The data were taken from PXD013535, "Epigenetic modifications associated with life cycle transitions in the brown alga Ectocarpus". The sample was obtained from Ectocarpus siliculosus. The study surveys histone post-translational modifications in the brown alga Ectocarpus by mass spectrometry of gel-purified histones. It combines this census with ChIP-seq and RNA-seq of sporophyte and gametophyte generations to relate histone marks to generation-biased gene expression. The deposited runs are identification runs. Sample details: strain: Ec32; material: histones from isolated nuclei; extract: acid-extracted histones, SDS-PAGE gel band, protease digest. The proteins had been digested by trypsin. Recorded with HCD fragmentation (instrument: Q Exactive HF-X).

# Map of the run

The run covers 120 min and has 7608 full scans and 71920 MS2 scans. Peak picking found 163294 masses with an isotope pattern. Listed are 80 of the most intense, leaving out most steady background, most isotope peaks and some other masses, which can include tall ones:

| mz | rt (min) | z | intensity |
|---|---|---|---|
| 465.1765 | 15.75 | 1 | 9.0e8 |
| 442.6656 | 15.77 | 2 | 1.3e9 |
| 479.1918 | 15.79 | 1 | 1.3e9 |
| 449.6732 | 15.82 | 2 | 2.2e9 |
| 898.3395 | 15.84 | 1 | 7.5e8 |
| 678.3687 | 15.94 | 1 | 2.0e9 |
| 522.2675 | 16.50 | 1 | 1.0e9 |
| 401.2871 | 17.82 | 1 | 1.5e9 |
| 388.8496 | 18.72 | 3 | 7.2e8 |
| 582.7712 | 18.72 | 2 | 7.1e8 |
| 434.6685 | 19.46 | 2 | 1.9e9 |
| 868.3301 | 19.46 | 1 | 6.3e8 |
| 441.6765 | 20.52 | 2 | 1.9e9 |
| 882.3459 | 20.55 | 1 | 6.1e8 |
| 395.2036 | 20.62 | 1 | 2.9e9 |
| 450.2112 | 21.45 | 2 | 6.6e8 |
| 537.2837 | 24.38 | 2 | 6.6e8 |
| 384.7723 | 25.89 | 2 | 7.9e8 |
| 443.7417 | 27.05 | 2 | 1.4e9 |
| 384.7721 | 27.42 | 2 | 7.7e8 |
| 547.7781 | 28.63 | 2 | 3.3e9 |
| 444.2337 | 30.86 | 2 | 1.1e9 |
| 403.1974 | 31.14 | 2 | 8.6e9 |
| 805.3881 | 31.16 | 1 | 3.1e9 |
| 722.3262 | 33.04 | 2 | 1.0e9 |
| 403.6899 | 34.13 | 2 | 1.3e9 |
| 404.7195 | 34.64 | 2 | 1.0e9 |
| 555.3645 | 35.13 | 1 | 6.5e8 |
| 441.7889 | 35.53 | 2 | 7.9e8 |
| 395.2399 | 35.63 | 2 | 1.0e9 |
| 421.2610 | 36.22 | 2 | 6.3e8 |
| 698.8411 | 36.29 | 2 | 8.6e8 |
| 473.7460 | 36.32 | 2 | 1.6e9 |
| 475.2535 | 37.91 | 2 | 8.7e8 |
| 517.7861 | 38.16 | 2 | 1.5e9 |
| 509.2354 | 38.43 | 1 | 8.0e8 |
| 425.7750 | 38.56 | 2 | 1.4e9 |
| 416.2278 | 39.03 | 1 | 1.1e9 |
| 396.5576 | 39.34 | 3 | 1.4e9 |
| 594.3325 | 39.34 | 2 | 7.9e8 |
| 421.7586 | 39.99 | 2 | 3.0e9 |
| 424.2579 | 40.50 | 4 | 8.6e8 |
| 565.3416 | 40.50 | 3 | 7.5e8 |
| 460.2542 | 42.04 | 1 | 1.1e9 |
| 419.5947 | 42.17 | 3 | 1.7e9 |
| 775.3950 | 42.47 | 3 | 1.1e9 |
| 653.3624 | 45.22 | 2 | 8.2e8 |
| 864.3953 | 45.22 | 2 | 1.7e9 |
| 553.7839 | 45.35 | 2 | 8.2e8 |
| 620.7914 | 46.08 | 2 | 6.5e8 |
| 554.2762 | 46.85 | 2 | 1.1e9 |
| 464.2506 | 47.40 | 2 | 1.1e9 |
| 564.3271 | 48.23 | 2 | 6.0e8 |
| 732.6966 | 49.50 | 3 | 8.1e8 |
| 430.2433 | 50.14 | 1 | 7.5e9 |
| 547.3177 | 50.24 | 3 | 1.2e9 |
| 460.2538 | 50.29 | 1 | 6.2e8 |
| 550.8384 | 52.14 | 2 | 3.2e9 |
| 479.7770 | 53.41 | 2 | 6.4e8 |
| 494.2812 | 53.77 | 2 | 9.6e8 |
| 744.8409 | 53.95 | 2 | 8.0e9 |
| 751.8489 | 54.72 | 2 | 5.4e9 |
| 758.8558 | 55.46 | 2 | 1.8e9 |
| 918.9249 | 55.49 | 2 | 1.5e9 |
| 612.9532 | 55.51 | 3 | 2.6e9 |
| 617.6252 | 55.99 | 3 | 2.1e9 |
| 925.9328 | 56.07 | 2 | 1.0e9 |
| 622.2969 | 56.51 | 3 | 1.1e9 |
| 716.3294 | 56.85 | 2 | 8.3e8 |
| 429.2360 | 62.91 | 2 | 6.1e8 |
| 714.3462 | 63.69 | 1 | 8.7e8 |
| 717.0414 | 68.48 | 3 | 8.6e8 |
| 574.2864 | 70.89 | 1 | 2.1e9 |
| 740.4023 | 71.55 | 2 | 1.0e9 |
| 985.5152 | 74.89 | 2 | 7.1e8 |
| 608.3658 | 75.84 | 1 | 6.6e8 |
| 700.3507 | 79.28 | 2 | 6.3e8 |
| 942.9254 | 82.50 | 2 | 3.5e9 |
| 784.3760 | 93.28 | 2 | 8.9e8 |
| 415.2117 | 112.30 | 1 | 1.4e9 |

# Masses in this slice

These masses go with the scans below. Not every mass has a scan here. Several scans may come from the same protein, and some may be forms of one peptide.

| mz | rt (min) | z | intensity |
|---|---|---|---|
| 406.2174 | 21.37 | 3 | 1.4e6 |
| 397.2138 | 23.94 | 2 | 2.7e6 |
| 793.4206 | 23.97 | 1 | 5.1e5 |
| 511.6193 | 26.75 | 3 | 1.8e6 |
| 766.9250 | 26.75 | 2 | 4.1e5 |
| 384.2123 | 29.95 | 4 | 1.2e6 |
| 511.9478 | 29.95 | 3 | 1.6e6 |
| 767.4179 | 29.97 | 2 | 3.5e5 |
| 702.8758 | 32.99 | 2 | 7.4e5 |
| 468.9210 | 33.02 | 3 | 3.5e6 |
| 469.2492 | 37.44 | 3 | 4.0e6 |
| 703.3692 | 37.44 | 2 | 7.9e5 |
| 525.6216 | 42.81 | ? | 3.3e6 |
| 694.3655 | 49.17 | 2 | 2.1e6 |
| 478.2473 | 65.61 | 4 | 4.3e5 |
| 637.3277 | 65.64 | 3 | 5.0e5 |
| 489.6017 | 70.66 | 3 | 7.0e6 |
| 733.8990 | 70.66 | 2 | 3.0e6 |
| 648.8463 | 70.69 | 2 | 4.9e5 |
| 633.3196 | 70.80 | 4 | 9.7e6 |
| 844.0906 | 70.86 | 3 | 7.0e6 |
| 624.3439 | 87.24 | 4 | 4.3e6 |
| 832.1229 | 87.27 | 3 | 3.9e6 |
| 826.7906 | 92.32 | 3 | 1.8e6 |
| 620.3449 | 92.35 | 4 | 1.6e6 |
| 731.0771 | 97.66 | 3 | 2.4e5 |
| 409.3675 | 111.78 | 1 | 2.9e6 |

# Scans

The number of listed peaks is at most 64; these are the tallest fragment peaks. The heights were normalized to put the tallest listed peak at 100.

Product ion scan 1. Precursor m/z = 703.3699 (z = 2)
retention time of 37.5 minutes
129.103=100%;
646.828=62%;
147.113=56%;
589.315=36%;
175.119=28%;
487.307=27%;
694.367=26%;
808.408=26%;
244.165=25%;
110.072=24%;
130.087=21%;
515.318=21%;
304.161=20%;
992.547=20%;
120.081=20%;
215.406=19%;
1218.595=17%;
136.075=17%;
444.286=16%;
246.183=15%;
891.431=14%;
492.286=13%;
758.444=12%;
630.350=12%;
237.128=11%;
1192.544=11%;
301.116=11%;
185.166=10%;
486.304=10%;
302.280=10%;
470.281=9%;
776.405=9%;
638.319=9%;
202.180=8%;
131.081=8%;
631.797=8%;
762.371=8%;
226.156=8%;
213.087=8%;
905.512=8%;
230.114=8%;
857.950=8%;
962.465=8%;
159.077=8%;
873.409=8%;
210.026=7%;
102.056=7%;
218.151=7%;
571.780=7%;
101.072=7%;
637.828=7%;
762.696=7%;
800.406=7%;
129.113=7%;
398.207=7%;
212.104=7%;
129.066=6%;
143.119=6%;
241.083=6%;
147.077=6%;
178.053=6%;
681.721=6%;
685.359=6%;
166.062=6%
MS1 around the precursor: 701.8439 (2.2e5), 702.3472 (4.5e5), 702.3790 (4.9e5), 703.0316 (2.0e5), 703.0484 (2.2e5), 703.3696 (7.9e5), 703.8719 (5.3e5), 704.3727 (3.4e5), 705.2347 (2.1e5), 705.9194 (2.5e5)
Peak identities:
147.113  y1 +K
246.183  y2 +V
444.286  y4 +PT
515.318  y5 +A
630.350  y6 +D
758.444  y7 +K
905.512  y8 +F
992.547  y9 +S
589.315  y11^2 +GQ
646.828  y12^2 +N[Deamidated]
776.405  b7
891.431  b8 +D
962.465  b9 +A
129.103  y1-H2O
130.087  y1-NH3
637.828  y12-H2O^2
638.319  y12-NH3^2
873.409  b8-H2O
571.780  b11-H2O^2
694.367  parent-H2O^2
301.116  int. N[Deamidated]GQ
101.072  imm. Q
120.081  imm. F
Top candidate: LN[Deamidated]GQSFKDAPTVK
Estimated confidence: 99%
From: Photosystem II CP47 reaction center protein (psbB, D1J718)

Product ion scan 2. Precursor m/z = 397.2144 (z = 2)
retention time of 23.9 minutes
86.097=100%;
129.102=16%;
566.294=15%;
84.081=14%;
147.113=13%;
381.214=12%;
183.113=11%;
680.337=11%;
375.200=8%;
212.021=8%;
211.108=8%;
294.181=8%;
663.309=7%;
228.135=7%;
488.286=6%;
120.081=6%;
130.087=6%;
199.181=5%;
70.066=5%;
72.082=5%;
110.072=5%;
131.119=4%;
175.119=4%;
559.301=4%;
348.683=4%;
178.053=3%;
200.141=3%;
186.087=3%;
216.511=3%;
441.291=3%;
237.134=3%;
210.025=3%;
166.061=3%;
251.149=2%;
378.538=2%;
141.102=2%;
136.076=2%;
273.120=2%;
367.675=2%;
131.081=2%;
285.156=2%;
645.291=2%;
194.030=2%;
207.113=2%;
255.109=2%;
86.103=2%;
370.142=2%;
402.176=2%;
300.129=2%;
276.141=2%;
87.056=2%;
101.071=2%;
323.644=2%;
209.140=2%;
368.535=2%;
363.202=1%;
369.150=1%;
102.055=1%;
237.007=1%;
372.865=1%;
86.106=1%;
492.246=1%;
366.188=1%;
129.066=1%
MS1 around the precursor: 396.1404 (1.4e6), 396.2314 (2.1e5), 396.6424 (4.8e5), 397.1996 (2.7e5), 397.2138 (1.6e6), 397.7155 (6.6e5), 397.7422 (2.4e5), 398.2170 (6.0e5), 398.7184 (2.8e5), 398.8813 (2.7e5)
Peak identities:
147.113  y1 +K
294.181  y2 +F
381.214  y3 +S
566.294  y5 +GQ
680.337  y6 +N
228.135  b2 +LN
285.156  b3 +G
129.102  y1-H2O
130.087  y1-NH3
363.202  y3-H2O
492.246  y4-NH3
663.309  y6-NH3
211.108  b2-NH3
200.141  a2
186.087  int. GQ
255.109  int. GQS-H2O
273.120  int. GQS
300.129  int. NGQ
84.081  imm. K-NH3
86.097  imm. L/I
87.056  imm. N
101.071  imm. Q
120.081  imm. F
Top candidate: LNGQSFK
Estimated confidence: 99%
From: Photosystem II CP47 reaction center protein (psbB, D1J718)

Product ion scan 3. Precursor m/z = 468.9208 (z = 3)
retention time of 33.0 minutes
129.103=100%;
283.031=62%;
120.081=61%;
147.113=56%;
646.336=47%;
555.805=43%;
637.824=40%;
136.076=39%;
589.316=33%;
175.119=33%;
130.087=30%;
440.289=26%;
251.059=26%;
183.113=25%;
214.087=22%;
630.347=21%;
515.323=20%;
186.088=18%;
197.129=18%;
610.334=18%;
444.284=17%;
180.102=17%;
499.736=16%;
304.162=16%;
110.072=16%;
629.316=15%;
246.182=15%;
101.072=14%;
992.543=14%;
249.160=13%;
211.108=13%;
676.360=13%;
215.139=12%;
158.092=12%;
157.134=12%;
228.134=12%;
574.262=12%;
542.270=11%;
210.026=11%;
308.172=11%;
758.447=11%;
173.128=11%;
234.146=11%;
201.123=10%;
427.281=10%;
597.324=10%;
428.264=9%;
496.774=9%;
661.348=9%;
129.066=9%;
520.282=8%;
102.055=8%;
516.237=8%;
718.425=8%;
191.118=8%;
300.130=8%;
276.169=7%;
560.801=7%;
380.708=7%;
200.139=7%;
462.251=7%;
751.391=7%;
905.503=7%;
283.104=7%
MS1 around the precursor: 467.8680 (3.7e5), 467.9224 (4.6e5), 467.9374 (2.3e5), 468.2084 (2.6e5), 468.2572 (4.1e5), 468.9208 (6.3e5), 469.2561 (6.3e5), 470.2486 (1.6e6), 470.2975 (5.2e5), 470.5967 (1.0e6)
Against scan 1, this peptide measures about 0.98 Da lighter. Recurring here: that scan's y2, y4, y5, y6, y7, y8, y9 and y11^2. Shifted by that mass, divided by the ion's charge: that scan's y12^2 to 646.336.
Peak identities:
147.113  y1 +K
246.182  y2 +V
444.284  y4 +PT
515.323  y5 +A
630.347  y6 +D
758.447  y7 +K
905.503  y8 +F
992.543  y9 +S
496.774  y9^2
560.801  y10^2 +Q
589.316  y11^2 +G
646.336  y12^2 +N
228.134  b2 +LN
129.103  y1-H2O
130.087  y1-NH3
249.160  y5-H2O^2
637.824  y12-NH3^2
211.108  b2-NH3
200.139  a2
300.130  int. NGQ
101.072  imm. Q
120.081  imm. F
Top candidate: LNGQSFKDAPTVK
Estimated confidence: 99%
From: Photosystem II CP47 reaction center protein (psbB, D1J718)

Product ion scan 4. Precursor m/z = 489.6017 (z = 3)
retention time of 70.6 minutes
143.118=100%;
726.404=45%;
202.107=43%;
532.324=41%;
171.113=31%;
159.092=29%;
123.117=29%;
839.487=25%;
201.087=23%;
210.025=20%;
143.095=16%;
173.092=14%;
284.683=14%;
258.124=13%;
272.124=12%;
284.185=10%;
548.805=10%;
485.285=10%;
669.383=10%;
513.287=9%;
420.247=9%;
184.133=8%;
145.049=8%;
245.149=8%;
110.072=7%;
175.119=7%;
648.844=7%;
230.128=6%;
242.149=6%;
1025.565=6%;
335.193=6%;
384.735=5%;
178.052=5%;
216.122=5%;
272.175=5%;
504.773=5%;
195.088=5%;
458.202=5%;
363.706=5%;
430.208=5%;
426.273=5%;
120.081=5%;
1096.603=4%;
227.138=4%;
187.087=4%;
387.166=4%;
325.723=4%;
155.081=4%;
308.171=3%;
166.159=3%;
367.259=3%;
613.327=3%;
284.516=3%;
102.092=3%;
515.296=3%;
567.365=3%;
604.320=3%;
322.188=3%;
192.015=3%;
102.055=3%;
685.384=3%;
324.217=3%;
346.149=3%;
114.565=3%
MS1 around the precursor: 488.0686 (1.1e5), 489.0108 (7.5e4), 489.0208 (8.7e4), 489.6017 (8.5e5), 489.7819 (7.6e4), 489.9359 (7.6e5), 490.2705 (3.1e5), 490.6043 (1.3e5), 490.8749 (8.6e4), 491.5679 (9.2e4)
Peak identities:
175.119  y1 +R
322.188  y2 +F
532.324  y4 +PI
669.383  y5 +H
335.193  y5^2
726.404  y6 +G
363.706  y6^2
839.487  y7 +L
420.247  y7^2
1025.565  y8 +W
513.287  y8^2
1096.603  y9 +A
548.805  y9^2
613.327  y10^2 +E
648.844  y11^2 +A
171.113  b2 +GI
242.149  b3 +A
515.296  y4-NH3
504.773  y8-NH3^2
604.320  y10-H2O^2
143.118  a2
173.092  int. AE-CO
195.088  int. GH
201.087  int. AE
230.128  int. AW-CO
258.124  int. AW
272.124  int. AEA
308.171  int. LGH
387.166  int. EAW
458.202  int. AEAW
102.055  imm. E
110.072  imm. H
120.081  imm. F
159.092  imm. W
Top candidate: GIAEAWLGHPIFR
Estimated confidence: 99%
From: Photosystem II CP47 reaction center protein (psbB, D1J718)

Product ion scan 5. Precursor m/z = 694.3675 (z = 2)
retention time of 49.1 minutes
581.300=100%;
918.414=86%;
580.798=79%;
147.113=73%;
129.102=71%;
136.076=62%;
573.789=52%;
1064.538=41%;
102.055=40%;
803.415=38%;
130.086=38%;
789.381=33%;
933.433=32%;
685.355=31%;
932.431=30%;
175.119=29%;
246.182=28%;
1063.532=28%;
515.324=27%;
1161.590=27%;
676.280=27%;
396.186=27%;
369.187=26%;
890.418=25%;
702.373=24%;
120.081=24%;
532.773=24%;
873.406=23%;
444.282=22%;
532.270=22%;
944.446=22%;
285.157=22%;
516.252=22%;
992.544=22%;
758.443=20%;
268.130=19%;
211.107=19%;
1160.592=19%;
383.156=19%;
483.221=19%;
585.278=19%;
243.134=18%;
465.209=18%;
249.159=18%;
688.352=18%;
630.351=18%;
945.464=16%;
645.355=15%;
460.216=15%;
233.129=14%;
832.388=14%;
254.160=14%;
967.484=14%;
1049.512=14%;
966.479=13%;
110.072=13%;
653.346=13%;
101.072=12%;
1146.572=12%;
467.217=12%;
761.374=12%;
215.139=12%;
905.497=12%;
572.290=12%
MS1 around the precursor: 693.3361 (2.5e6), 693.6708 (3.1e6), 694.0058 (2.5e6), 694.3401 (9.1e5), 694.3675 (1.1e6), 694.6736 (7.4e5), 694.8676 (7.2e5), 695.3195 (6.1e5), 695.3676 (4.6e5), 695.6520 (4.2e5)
Against scan 3, the neutral mass is about 17.02 Da lighter. Recurring here: scan 3's y1, y2, y4, y5, y6, y7, y8 and y9. Moved by the same mass, divided by the ion's charge: scan 3's y11^2 to 580.798.
Peak identities:
147.113  y1 +K
246.182  y2 +V
444.282  y4 +PT
515.324  y5 +A
630.351  y6 +D
758.443  y7 +K
905.497  y8 +F
992.544  y9 +S
1160.592  y11 +GQ[Ammonia-loss]
580.798  y11^2
285.157  b3 +LNG
396.186  b4 +Q[Ammonia-loss]
483.221  b5 +S
873.406  b8 +FKD
944.446  b9 +A
129.102  y1-H2O
130.086  y1-NH3
572.290  y11-NH3^2
211.107  b2-NH3
268.130  b3-NH3
465.209  b5-H2O
685.355  parent-H2O^2
120.081  imm. F
581.300  y11^2 iso1
1161.590  y11 iso1
Top candidate: LNGQ[Ammonia-loss]SFKDAPTVK
Estimated confidence: 70%
From: Photosystem II CP47 reaction center protein (psbB, D1J718), if the peptide is right

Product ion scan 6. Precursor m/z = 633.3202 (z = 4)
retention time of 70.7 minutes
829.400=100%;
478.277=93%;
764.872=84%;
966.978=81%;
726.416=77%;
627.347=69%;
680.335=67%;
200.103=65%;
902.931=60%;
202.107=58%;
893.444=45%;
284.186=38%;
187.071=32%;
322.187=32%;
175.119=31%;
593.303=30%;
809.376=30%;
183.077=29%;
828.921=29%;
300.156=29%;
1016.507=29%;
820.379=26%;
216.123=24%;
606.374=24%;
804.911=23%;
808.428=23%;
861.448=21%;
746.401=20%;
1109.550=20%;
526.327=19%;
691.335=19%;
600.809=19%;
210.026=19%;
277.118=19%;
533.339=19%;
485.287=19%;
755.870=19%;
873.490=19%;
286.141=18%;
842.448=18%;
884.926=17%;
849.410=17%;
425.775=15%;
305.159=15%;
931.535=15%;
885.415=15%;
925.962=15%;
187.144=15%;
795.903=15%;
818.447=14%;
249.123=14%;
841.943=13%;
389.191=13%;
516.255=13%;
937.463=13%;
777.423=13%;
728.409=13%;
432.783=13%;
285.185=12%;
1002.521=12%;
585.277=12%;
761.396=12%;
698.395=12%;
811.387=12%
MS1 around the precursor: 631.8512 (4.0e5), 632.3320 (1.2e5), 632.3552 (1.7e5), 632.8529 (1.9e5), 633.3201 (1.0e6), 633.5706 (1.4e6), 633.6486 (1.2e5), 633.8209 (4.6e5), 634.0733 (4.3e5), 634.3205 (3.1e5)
Peak identities:
175.119  y1 +R
322.187  y2 +F
478.277  y4 +GV
593.303  y5 +D
680.335  y6 +S
809.376  y7 +E
691.335  y12^2
764.872  y13^2 +F
829.400  y14^2 +E
902.931  y15^2 +F
627.347  b6
726.416  b7 +V
873.490  b8 +F
1002.521  b9 +E
761.396  b13^2
804.911  b14^2 +S
861.448  b15^2 +L
925.962  b16^2 +E
305.159  y2-NH3
755.870  y13-H2O^2
820.379  y14-H2O^2
795.903  b14-H2O^2
187.071  int. GE
200.103  int. AQ
249.123  int. FE-CO
277.118  int. FE
286.141  int. GEV
300.156  int. LGE
Top candidate: KAQLGEVFEFDRTSLESDGVFR
Estimated confidence: 99%
From: Photosystem II CP47 reaction center protein (psbB, D1J718)

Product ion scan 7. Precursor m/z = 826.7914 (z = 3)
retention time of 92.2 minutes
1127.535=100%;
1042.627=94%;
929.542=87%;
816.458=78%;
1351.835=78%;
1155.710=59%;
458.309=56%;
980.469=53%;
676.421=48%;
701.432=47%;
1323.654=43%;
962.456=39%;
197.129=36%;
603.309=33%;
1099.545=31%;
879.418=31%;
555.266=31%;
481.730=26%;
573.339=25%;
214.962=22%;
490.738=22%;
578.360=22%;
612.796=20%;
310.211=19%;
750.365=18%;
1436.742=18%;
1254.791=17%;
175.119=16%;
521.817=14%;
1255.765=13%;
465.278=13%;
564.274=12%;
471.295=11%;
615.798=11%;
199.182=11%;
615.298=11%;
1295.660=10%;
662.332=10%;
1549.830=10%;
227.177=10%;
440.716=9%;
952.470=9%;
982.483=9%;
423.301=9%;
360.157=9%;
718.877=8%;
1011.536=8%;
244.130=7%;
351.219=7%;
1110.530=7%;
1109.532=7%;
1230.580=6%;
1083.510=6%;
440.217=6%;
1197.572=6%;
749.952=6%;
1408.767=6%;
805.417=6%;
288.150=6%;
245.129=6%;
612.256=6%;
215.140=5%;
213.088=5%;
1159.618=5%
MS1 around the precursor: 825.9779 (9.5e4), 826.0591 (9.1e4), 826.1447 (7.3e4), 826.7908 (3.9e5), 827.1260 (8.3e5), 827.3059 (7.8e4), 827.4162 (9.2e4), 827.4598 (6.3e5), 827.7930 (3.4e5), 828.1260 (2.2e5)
Peak identities:
175.119  y1 +R
458.309  y4 +GII
573.339  y5 +D
701.432  y6 +K
351.219  y6^2
816.458  y7 +D
929.542  y8 +I
465.278  y8^2
1042.627  y9 +L
521.817  y9^2
1155.710  y10 +I
578.360  y10^2
1254.791  y11 +V
1351.835  y12 +P
676.421  y12^2
749.952  y13^2 +F
288.150  b2 +RM
603.309  b5 +PAF
879.418  b7 +FE
440.217  b7^2
980.469  b8 +T
490.738  b8^2
1127.535  b9 +F
564.274  b9^2
612.796  b10^2 +P
1323.654  b11 +V
662.332  b11^2
1436.742  b12 +I
718.877  b12^2
1549.830  b13 +L
962.456  b8-H2O
481.730  b8-H2O^2
1109.532  b9-H2O
555.266  b9-H2O^2
952.470  a8
1099.545  a9
1295.660  a11
197.129  int. PV
199.182  int. IL-CO
227.177  int. IL
244.130  int. DK
245.129  int. FP
310.211  int. PVI
1110.530  b9-H2O iso1
Top candidate: RMPAFFETFPVILIDKDGIIR
Estimated confidence: 99%
From: Photosystem II CP47 reaction center protein (psbB, D1J718)

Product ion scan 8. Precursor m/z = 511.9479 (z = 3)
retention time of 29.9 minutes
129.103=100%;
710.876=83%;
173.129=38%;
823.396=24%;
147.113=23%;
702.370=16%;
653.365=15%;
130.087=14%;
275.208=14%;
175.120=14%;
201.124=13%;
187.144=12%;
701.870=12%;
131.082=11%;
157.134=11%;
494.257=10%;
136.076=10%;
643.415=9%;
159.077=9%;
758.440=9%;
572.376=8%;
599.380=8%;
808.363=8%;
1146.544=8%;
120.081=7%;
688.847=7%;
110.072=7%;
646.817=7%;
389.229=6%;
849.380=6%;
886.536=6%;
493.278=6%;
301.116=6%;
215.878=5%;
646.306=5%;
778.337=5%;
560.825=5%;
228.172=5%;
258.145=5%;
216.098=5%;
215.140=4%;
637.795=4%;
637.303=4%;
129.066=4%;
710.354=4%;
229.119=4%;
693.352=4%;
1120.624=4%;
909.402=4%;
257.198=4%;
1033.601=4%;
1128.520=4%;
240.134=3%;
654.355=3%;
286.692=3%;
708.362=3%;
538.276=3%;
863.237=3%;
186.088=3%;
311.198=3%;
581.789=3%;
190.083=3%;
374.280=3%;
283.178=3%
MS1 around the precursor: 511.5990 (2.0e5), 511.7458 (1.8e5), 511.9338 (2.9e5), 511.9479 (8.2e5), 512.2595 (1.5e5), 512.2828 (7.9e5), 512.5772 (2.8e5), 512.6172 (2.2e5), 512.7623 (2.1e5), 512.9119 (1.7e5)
Compared with scan 1, this peptide measures about 128.10 Da heavier. Shared peaks include that scan's y1. Moved by the same mass: scan 1's y2 to 374.280 (y3 here), y4 to 572.376 (y5 here), y5 to 643.415 (y6 here), y6 to 758.440 (y7 here), y7 to 886.536 (y8 here).
Peak identities:
147.113  y1 +K
275.208  y2 +K
374.280  y3 +V
572.376  y5 +PT
286.692  y5^2
643.415  y6 +A
758.440  y7 +D
886.536  y8 +K
1033.601  y9 +F
1120.624  y10 +S
560.825  y10^2
653.365  y12^2 +GQ
710.876  y13^2 +N[Deamidated]
229.119  b2 +LN[Deamidated]
129.103  y1-H2O
130.087  y1-NH3
257.198  y2-H2O
701.870  y13-H2O^2
702.370  y13-NH3^2
201.124  a2
258.145  a3
301.116  int. N[Deamidated]GQ
120.081  imm. F
Top candidate: LN[Deamidated]GQSFKDAPTVKK
Estimated confidence: 90%
From: Photosystem II CP47 reaction center protein (psbB, D1J718)

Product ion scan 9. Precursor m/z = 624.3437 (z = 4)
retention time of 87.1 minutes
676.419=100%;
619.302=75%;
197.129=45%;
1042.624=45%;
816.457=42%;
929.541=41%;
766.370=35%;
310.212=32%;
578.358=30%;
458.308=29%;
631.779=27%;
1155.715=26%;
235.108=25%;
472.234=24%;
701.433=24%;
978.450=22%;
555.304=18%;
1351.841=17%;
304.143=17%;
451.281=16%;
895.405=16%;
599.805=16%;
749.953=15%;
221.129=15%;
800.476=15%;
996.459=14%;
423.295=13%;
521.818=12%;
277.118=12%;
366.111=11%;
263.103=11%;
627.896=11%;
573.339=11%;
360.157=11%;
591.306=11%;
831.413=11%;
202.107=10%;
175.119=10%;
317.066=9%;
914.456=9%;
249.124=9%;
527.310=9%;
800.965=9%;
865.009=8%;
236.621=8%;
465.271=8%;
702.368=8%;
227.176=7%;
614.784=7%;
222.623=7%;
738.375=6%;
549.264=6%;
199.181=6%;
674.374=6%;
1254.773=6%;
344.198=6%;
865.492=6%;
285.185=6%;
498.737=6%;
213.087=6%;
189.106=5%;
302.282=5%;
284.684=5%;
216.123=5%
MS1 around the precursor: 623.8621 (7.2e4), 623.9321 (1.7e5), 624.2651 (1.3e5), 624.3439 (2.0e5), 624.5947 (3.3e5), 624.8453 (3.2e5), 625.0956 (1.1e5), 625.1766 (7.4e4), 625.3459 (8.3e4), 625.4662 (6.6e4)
Compared with scan 7, the neutral mass is about 15.99 Da heavier. Recurring here: that scan's y9, y9^2, y10, y10^2, y11, y12, y12^2 and y13^2. Moved by the same mass, divided by the ion's charge: that scan's b2 to 304.143, b5 to 619.302, b7 to 895.405, b8 to 996.459, b8^2 to 498.737.
Peak identities:
175.119  y1 +R
458.308  y4 +GII
573.339  y5 +D
701.433  y6 +K
816.457  y7 +D
929.541  y8 +I
465.271  y8^2
1042.624  y9 +L
521.818  y9^2
1155.715  y10 +I
578.358  y10^2
1254.773  y11 +V
627.896  y11^2
1351.841  y12 +P
676.419  y12^2
451.281  y12^3
749.953  y13^2 +F
800.476  y14^2 +T
304.143  b2 +RM[Oxidation]
472.234  b4 +PA
236.621  b4^2
619.302  b5 +F
766.370  b6 +F
895.405  b7 +E
996.459  b8 +T
498.737  b8^2
555.304  b5-CH4SO
702.368  b6-CH4SO
831.413  b7-CH4SO
978.450  b8-H2O
591.306  a5
738.375  a6
197.129  int. PV
199.181  int. IL-CO
221.129  int. TF-CO
227.176  int. IL
249.124  int. TF
277.118  int. FE
310.212  int. PVI
344.198  int. FPV
423.295  int. PVIL
Top candidate: RM[Oxidation]PAFFETFPVILIDKDGIIR
Estimated confidence: 99%
From: Photosystem II CP47 reaction center protein (psbB, D1J718)

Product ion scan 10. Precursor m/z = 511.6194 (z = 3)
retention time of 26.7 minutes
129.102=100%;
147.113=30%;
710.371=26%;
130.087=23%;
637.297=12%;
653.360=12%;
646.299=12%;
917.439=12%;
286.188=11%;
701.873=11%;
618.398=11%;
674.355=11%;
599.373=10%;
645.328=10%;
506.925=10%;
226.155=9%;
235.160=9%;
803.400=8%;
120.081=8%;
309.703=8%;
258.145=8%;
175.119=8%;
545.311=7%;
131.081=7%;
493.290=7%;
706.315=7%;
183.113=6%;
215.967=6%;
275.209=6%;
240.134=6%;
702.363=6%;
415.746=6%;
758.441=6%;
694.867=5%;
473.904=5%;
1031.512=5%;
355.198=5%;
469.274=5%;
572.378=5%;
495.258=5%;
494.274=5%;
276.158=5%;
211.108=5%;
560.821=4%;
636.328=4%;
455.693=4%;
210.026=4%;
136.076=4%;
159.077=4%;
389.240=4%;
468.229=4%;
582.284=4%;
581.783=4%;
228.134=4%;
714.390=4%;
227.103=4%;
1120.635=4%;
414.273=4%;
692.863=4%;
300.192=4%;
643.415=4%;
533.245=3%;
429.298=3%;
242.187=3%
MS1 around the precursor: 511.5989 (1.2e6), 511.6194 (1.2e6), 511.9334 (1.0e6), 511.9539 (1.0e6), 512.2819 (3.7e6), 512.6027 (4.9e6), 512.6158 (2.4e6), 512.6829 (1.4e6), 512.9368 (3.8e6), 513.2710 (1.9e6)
Against scan 8, the neutral mass is about 0.99 Da lighter. Recurring here: that scan's y1, y2, y5, y6, y7, y10, y10^2 and y12^2. Moved by the same mass: that scan's b2 to 228.134.
Peak identities:
147.113  y1 +K
275.209  y2 +K
572.378  y5 +PTV
643.415  y6 +A
758.441  y7 +D
1120.635  y10 +SFK
560.821  y10^2
653.360  y12^2 +GQ
228.134  b2 +LN
129.102  y1-H2O
130.087  y1-NH3
701.873  y13-NH3^2
211.108  b2-NH3
120.081  imm. F
Top candidate: LNGQSFKDAPTVKK
Estimated confidence: 99%
From: Photosystem II CP47 reaction center protein (psbB, D1J718)

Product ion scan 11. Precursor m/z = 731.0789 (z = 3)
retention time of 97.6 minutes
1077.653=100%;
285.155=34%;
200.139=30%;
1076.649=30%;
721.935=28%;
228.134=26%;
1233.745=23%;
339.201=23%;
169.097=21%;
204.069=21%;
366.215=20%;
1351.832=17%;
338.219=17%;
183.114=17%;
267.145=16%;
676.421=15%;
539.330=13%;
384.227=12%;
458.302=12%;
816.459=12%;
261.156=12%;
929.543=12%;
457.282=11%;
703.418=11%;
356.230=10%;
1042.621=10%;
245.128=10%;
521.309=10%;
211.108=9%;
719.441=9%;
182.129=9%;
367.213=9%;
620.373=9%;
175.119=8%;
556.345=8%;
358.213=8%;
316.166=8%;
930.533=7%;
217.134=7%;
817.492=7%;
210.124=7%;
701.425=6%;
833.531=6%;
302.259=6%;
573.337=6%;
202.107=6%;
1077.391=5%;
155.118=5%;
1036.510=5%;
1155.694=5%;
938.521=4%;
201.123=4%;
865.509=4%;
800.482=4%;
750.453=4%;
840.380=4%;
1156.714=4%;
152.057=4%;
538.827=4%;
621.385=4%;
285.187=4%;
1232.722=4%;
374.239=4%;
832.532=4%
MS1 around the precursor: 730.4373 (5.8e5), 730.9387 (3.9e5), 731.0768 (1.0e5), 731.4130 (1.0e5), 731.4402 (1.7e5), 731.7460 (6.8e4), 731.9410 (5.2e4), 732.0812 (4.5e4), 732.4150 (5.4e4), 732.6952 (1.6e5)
Compared with scan 7, this peptide measures about 287.14 Da lighter. Shared peaks include that scan's y5, y6, y7, y8, y9, y10, y12 and y12^2. Moved by the same mass: scan 7's b5 to 316.166 (b3 here), b9 to 840.380 (b7 here), b11 to 1036.510 (b9 here).
Peak identities:
175.119  y1 +R
458.302  y4 +GII
573.337  y5 +D
701.425  y6 +K
816.459  y7 +D
929.543  y8 +I
1042.621  y9 +L
1155.694  y10 +I
1351.832  y12 +PV
676.421  y12^2
800.482  y14^2 +TF
938.521  y16^2 +FE
169.097  b2 +PA
316.166  b3 +F
840.380  b7
1036.510  b9 +PV
Top candidate: PAFFETFPVILIDKDGIIR
Estimated confidence: 99%
From: Photosystem II CP47 reaction center protein (psbB, D1J718)

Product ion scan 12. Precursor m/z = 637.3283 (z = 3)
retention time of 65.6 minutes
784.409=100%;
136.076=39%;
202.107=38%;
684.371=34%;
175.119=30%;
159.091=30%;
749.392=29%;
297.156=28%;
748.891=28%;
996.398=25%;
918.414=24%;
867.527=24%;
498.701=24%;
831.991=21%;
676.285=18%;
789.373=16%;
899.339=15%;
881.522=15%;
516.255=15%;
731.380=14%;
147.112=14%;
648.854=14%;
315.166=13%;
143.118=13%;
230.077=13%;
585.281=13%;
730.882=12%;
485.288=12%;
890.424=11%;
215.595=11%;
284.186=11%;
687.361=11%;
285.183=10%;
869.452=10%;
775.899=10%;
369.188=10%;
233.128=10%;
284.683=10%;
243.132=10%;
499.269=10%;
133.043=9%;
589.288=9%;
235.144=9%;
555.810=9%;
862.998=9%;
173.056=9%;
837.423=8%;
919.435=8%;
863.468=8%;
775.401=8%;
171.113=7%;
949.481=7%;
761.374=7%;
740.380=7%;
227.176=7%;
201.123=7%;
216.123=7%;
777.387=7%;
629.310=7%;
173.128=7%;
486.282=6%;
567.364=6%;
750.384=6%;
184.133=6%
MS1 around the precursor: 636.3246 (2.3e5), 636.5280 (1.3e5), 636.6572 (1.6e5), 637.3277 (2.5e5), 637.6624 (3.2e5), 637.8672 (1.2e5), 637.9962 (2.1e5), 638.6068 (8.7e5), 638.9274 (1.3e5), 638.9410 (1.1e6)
Peak identities:
175.119  y1 +R
499.269  y8^2
555.810  y9^2 +L
648.854  y10^2 +W
684.371  y11^2 +A
748.891  y12^2 +E
784.409  y13^2 +A
173.056  b2 +GD
230.077  b3 +G
740.380  y12-NH3^2
775.401  y13-H2O^2
775.899  y13-NH3^2
159.091  imm. W
749.392  y12^2 iso1
Top candidate: GDGIAEAWLGHPIFRDR
Estimated confidence: 99%
From: Photosystem II CP47 reaction center protein (psbB, D1J718)

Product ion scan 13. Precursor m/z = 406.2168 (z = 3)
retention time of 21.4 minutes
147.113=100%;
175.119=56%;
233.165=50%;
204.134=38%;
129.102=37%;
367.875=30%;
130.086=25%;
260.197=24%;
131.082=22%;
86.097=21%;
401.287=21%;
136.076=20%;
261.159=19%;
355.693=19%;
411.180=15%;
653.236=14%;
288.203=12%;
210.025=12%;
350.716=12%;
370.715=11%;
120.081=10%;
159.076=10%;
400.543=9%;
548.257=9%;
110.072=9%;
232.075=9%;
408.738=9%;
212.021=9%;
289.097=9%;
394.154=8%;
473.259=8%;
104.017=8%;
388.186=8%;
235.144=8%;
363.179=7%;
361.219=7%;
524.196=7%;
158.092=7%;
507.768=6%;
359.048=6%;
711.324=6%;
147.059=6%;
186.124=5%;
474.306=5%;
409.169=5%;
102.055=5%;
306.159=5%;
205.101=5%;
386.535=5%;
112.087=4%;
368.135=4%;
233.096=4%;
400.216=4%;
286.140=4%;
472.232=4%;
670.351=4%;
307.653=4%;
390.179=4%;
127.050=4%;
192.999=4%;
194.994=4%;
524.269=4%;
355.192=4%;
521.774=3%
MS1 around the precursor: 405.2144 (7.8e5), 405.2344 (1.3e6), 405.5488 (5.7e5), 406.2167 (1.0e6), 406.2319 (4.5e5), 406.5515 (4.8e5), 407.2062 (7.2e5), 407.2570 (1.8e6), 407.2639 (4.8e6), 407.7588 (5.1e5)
Peak identities:
175.119  y1 +R
361.219  y3 +SV
474.306  y4 +L
408.738  y7^2 +GRE
473.259  y8^2 +E
367.875  y9^3 +R
307.653  b5^2
472.232  b8^2 +ELS
521.774  b9^2 +V
158.092  y1-NH3
400.216  parent-H2O^3
400.543  parent-NH3^3
86.097  imm. L/I
102.055  imm. E
112.087  imm. R-NH3
Top candidate: DREGRELSVR
Estimated confidence: 99%
From: Photosystem II CP47 reaction center protein (psbB, D1J718)

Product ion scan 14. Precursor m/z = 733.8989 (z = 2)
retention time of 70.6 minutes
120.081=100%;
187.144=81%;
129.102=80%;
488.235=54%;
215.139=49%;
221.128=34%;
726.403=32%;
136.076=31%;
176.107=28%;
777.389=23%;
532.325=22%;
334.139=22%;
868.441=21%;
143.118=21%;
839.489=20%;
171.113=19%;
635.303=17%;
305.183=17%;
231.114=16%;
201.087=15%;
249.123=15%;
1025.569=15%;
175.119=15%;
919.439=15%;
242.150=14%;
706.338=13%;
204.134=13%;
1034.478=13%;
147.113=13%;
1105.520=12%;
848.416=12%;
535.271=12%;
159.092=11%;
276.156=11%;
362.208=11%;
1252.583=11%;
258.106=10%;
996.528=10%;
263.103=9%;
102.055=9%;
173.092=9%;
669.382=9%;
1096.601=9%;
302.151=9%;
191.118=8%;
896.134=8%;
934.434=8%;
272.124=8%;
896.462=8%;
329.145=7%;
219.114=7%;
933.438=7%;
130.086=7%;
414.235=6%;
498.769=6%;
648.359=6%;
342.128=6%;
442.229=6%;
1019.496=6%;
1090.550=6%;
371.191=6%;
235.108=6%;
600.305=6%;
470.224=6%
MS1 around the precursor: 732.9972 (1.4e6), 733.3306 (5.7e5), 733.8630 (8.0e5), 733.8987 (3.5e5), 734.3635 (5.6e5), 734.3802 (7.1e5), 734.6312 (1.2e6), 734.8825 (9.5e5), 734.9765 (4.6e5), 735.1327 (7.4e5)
Same neutral mass as scan 4, at another charge and at about the same time. Recurring here: scan 4's b3, y1, y4, y5, y6, y7, y8 and y9.
Peak identities:
175.119  y1 +R
532.325  y4 +PIF
669.382  y5 +H
726.403  y6 +G
839.489  y7 +L
1025.569  y8 +W
1096.601  y9 +A
171.113  b2 +GI
242.150  b3 +A
371.191  b4 +E
442.229  b5 +A
143.118  a2
414.235  a5
272.124  int. AEA
102.055  imm. E
120.081  imm. F
159.092  imm. W
Top candidate: GIAEAWLGHPIFR
Estimated confidence: 99%
From: Photosystem II CP47 reaction center protein (psbB, D1J718)

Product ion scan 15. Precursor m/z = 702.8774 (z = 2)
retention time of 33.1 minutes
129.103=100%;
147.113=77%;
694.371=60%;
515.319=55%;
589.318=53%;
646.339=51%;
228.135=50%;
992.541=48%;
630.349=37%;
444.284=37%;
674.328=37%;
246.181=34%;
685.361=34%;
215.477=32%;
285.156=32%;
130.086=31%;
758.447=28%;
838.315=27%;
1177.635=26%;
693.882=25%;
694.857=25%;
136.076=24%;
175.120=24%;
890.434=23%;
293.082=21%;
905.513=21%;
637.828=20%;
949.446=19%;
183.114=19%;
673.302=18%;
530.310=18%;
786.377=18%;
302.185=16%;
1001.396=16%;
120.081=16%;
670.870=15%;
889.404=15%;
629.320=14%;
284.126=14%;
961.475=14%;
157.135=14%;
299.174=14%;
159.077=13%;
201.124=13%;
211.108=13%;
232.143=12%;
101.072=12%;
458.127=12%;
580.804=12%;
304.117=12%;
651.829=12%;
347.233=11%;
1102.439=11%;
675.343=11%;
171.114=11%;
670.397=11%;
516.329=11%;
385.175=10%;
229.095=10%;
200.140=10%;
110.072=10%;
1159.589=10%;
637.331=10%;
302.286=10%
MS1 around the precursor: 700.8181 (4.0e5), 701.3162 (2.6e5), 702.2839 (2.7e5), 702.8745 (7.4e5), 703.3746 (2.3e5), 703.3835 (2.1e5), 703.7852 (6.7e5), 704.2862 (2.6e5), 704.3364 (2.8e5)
The same neutral mass as scan 3, in a different charge state and at about the same time. Shared peaks include scan 3's y4, y5, y6, y7, y8, y9, y11^2 and y12^2.
Peak identities:
147.113  y1 +K
246.181  y2 +V
347.233  y3 +T
444.284  y4 +P
515.319  y5 +A
630.349  y6 +D
758.447  y7 +K
905.513  y8 +F
992.541  y9 +S
1177.635  y11 +GQ
589.318  y11^2
646.339  y12^2 +N
228.135  b2 +LN
285.156  b3 +G
890.434  b8
961.475  b9 +A
1159.589  b11 +PT
129.103  y1-H2O
130.086  y1-NH3
580.804  y11-NH3^2
637.331  y12-H2O^2
637.828  y12-NH3^2
211.108  b2-NH3
200.140  a2
693.882  parent-H2O^2
694.371  parent-NH3^2
183.114  int. TV-H2O
201.124  int. TV
284.126  int. DAP
385.175  int. DAPT
101.072  imm. Q
120.081  imm. F
Top candidate: LNGQSFKDAPTVK
Estimated confidence: 99%
From: Photosystem II CP47 reaction center protein (psbB, D1J718)

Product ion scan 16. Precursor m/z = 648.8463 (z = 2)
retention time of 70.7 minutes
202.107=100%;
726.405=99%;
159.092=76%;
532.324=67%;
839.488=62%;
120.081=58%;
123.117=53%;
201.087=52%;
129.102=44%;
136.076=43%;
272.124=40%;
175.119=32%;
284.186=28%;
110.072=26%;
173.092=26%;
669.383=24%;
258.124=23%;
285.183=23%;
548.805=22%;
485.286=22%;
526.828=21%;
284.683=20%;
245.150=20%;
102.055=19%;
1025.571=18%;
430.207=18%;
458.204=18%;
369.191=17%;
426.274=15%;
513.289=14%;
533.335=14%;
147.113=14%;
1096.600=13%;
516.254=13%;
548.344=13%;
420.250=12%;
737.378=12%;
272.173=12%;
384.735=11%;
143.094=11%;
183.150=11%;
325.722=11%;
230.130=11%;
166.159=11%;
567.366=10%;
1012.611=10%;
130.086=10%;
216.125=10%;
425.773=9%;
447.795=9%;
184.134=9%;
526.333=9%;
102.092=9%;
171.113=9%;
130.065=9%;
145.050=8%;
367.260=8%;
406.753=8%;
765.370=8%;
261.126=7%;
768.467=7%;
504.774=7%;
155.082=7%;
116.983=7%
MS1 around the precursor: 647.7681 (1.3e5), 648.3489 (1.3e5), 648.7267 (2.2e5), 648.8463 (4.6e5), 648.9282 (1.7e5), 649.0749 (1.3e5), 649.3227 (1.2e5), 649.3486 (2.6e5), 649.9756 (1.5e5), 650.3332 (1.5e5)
Against scan 14, the neutral mass is about 170.11 Da lighter. The two peak together, so the shorter may have broken off the longer in the ion source. Shared peaks include scan 14's y1, y4, y5, y6, y7, y8 and y9. Shifted by that mass: that scan's b4 to 201.087 (b2 here), b5 to 272.124 (b3 here).
Peak identities:
175.119  y1 +R
532.324  y4 +PIF
669.383  y5 +H
726.405  y6 +G
839.488  y7 +L
420.250  y7^2
1025.571  y8 +W
513.289  y8^2
1096.600  y9 +A
548.805  y9^2
201.087  b2 +AE
272.124  b3 +A
458.204  b4 +W
765.370  b7 +LGH
504.774  y8-NH3^2
173.092  a2
430.207  a4
737.378  a7
171.113  int. LG
230.130  int. AW-CO
258.124  int. AW
102.055  imm. E
110.072  imm. H
120.081  imm. F
159.092  imm. W
Top candidate: AEAWLGHPIFR
Estimated confidence: 99%
From: Photosystem II CP47 reaction center protein (psbB, D1J718)

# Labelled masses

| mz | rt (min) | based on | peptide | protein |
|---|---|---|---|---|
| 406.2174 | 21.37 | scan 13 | DREGRELSVR | psbB |
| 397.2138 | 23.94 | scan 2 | LNGQSFK | psbB |
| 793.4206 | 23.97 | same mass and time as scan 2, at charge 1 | LNGQSFK | psbB |
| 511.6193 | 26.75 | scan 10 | LNGQSFKDAPTVKK | psbB |
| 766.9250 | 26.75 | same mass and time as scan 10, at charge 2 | LNGQSFKDAPTVKK | psbB |
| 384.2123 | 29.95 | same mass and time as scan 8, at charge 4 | LN[Deamidated]GQSFKDAPTVKK | psbB |
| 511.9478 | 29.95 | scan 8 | LN[Deamidated]GQSFKDAPTVKK | psbB |
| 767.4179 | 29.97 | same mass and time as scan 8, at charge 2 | LN[Deamidated]GQSFKDAPTVKK | psbB |
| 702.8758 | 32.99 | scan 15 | LNGQSFKDAPTVK | psbB |
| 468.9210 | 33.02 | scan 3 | LNGQSFKDAPTVK | psbB |
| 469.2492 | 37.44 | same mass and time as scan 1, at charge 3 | LN[Deamidated]GQSFKDAPTVK | psbB |
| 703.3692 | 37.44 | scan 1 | LN[Deamidated]GQSFKDAPTVK | psbB |
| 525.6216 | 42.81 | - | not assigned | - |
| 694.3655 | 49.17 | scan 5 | LNGQ[Ammonia-loss]SFKDAPTVK (uncertain) | psbB, if the peptide is right |
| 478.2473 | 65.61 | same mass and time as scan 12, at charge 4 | GDGIAEAWLGHPIFRDR | psbB |
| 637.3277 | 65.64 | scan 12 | GDGIAEAWLGHPIFRDR | psbB |
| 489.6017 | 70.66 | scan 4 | GIAEAWLGHPIFR | psbB |
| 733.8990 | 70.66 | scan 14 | GIAEAWLGHPIFR | psbB |
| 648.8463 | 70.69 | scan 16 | AEAWLGHPIFR | psbB |
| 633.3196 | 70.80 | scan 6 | KAQLGEVFEFDRTSLESDGVFR | psbB |
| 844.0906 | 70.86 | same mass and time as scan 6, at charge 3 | KAQLGEVFEFDRTSLESDGVFR | psbB |
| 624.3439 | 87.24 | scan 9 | RM[Oxidation]PAFFETFPVILIDKDGIIR | psbB |
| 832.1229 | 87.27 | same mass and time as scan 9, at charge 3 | RM[Oxidation]PAFFETFPVILIDKDGIIR | psbB |
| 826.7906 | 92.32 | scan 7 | RMPAFFETFPVILIDKDGIIR | psbB |
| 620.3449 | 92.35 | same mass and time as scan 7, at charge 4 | RMPAFFETFPVILIDKDGIIR | psbB |
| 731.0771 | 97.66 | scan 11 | PAFFETFPVILIDKDGIIR | psbB |
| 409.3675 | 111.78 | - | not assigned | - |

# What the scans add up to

- Scans 1, 2, 3, 4, 6, 7, 8, 9, 10, 11, 12, 13, 14, 15 and 16: 10 peptides of Photosystem II CP47 reaction center protein (psbB, D1J718). These scans cover residues 334-379, 407-420 and 424-445 of its 510 residues. Scan 5 may belong here too.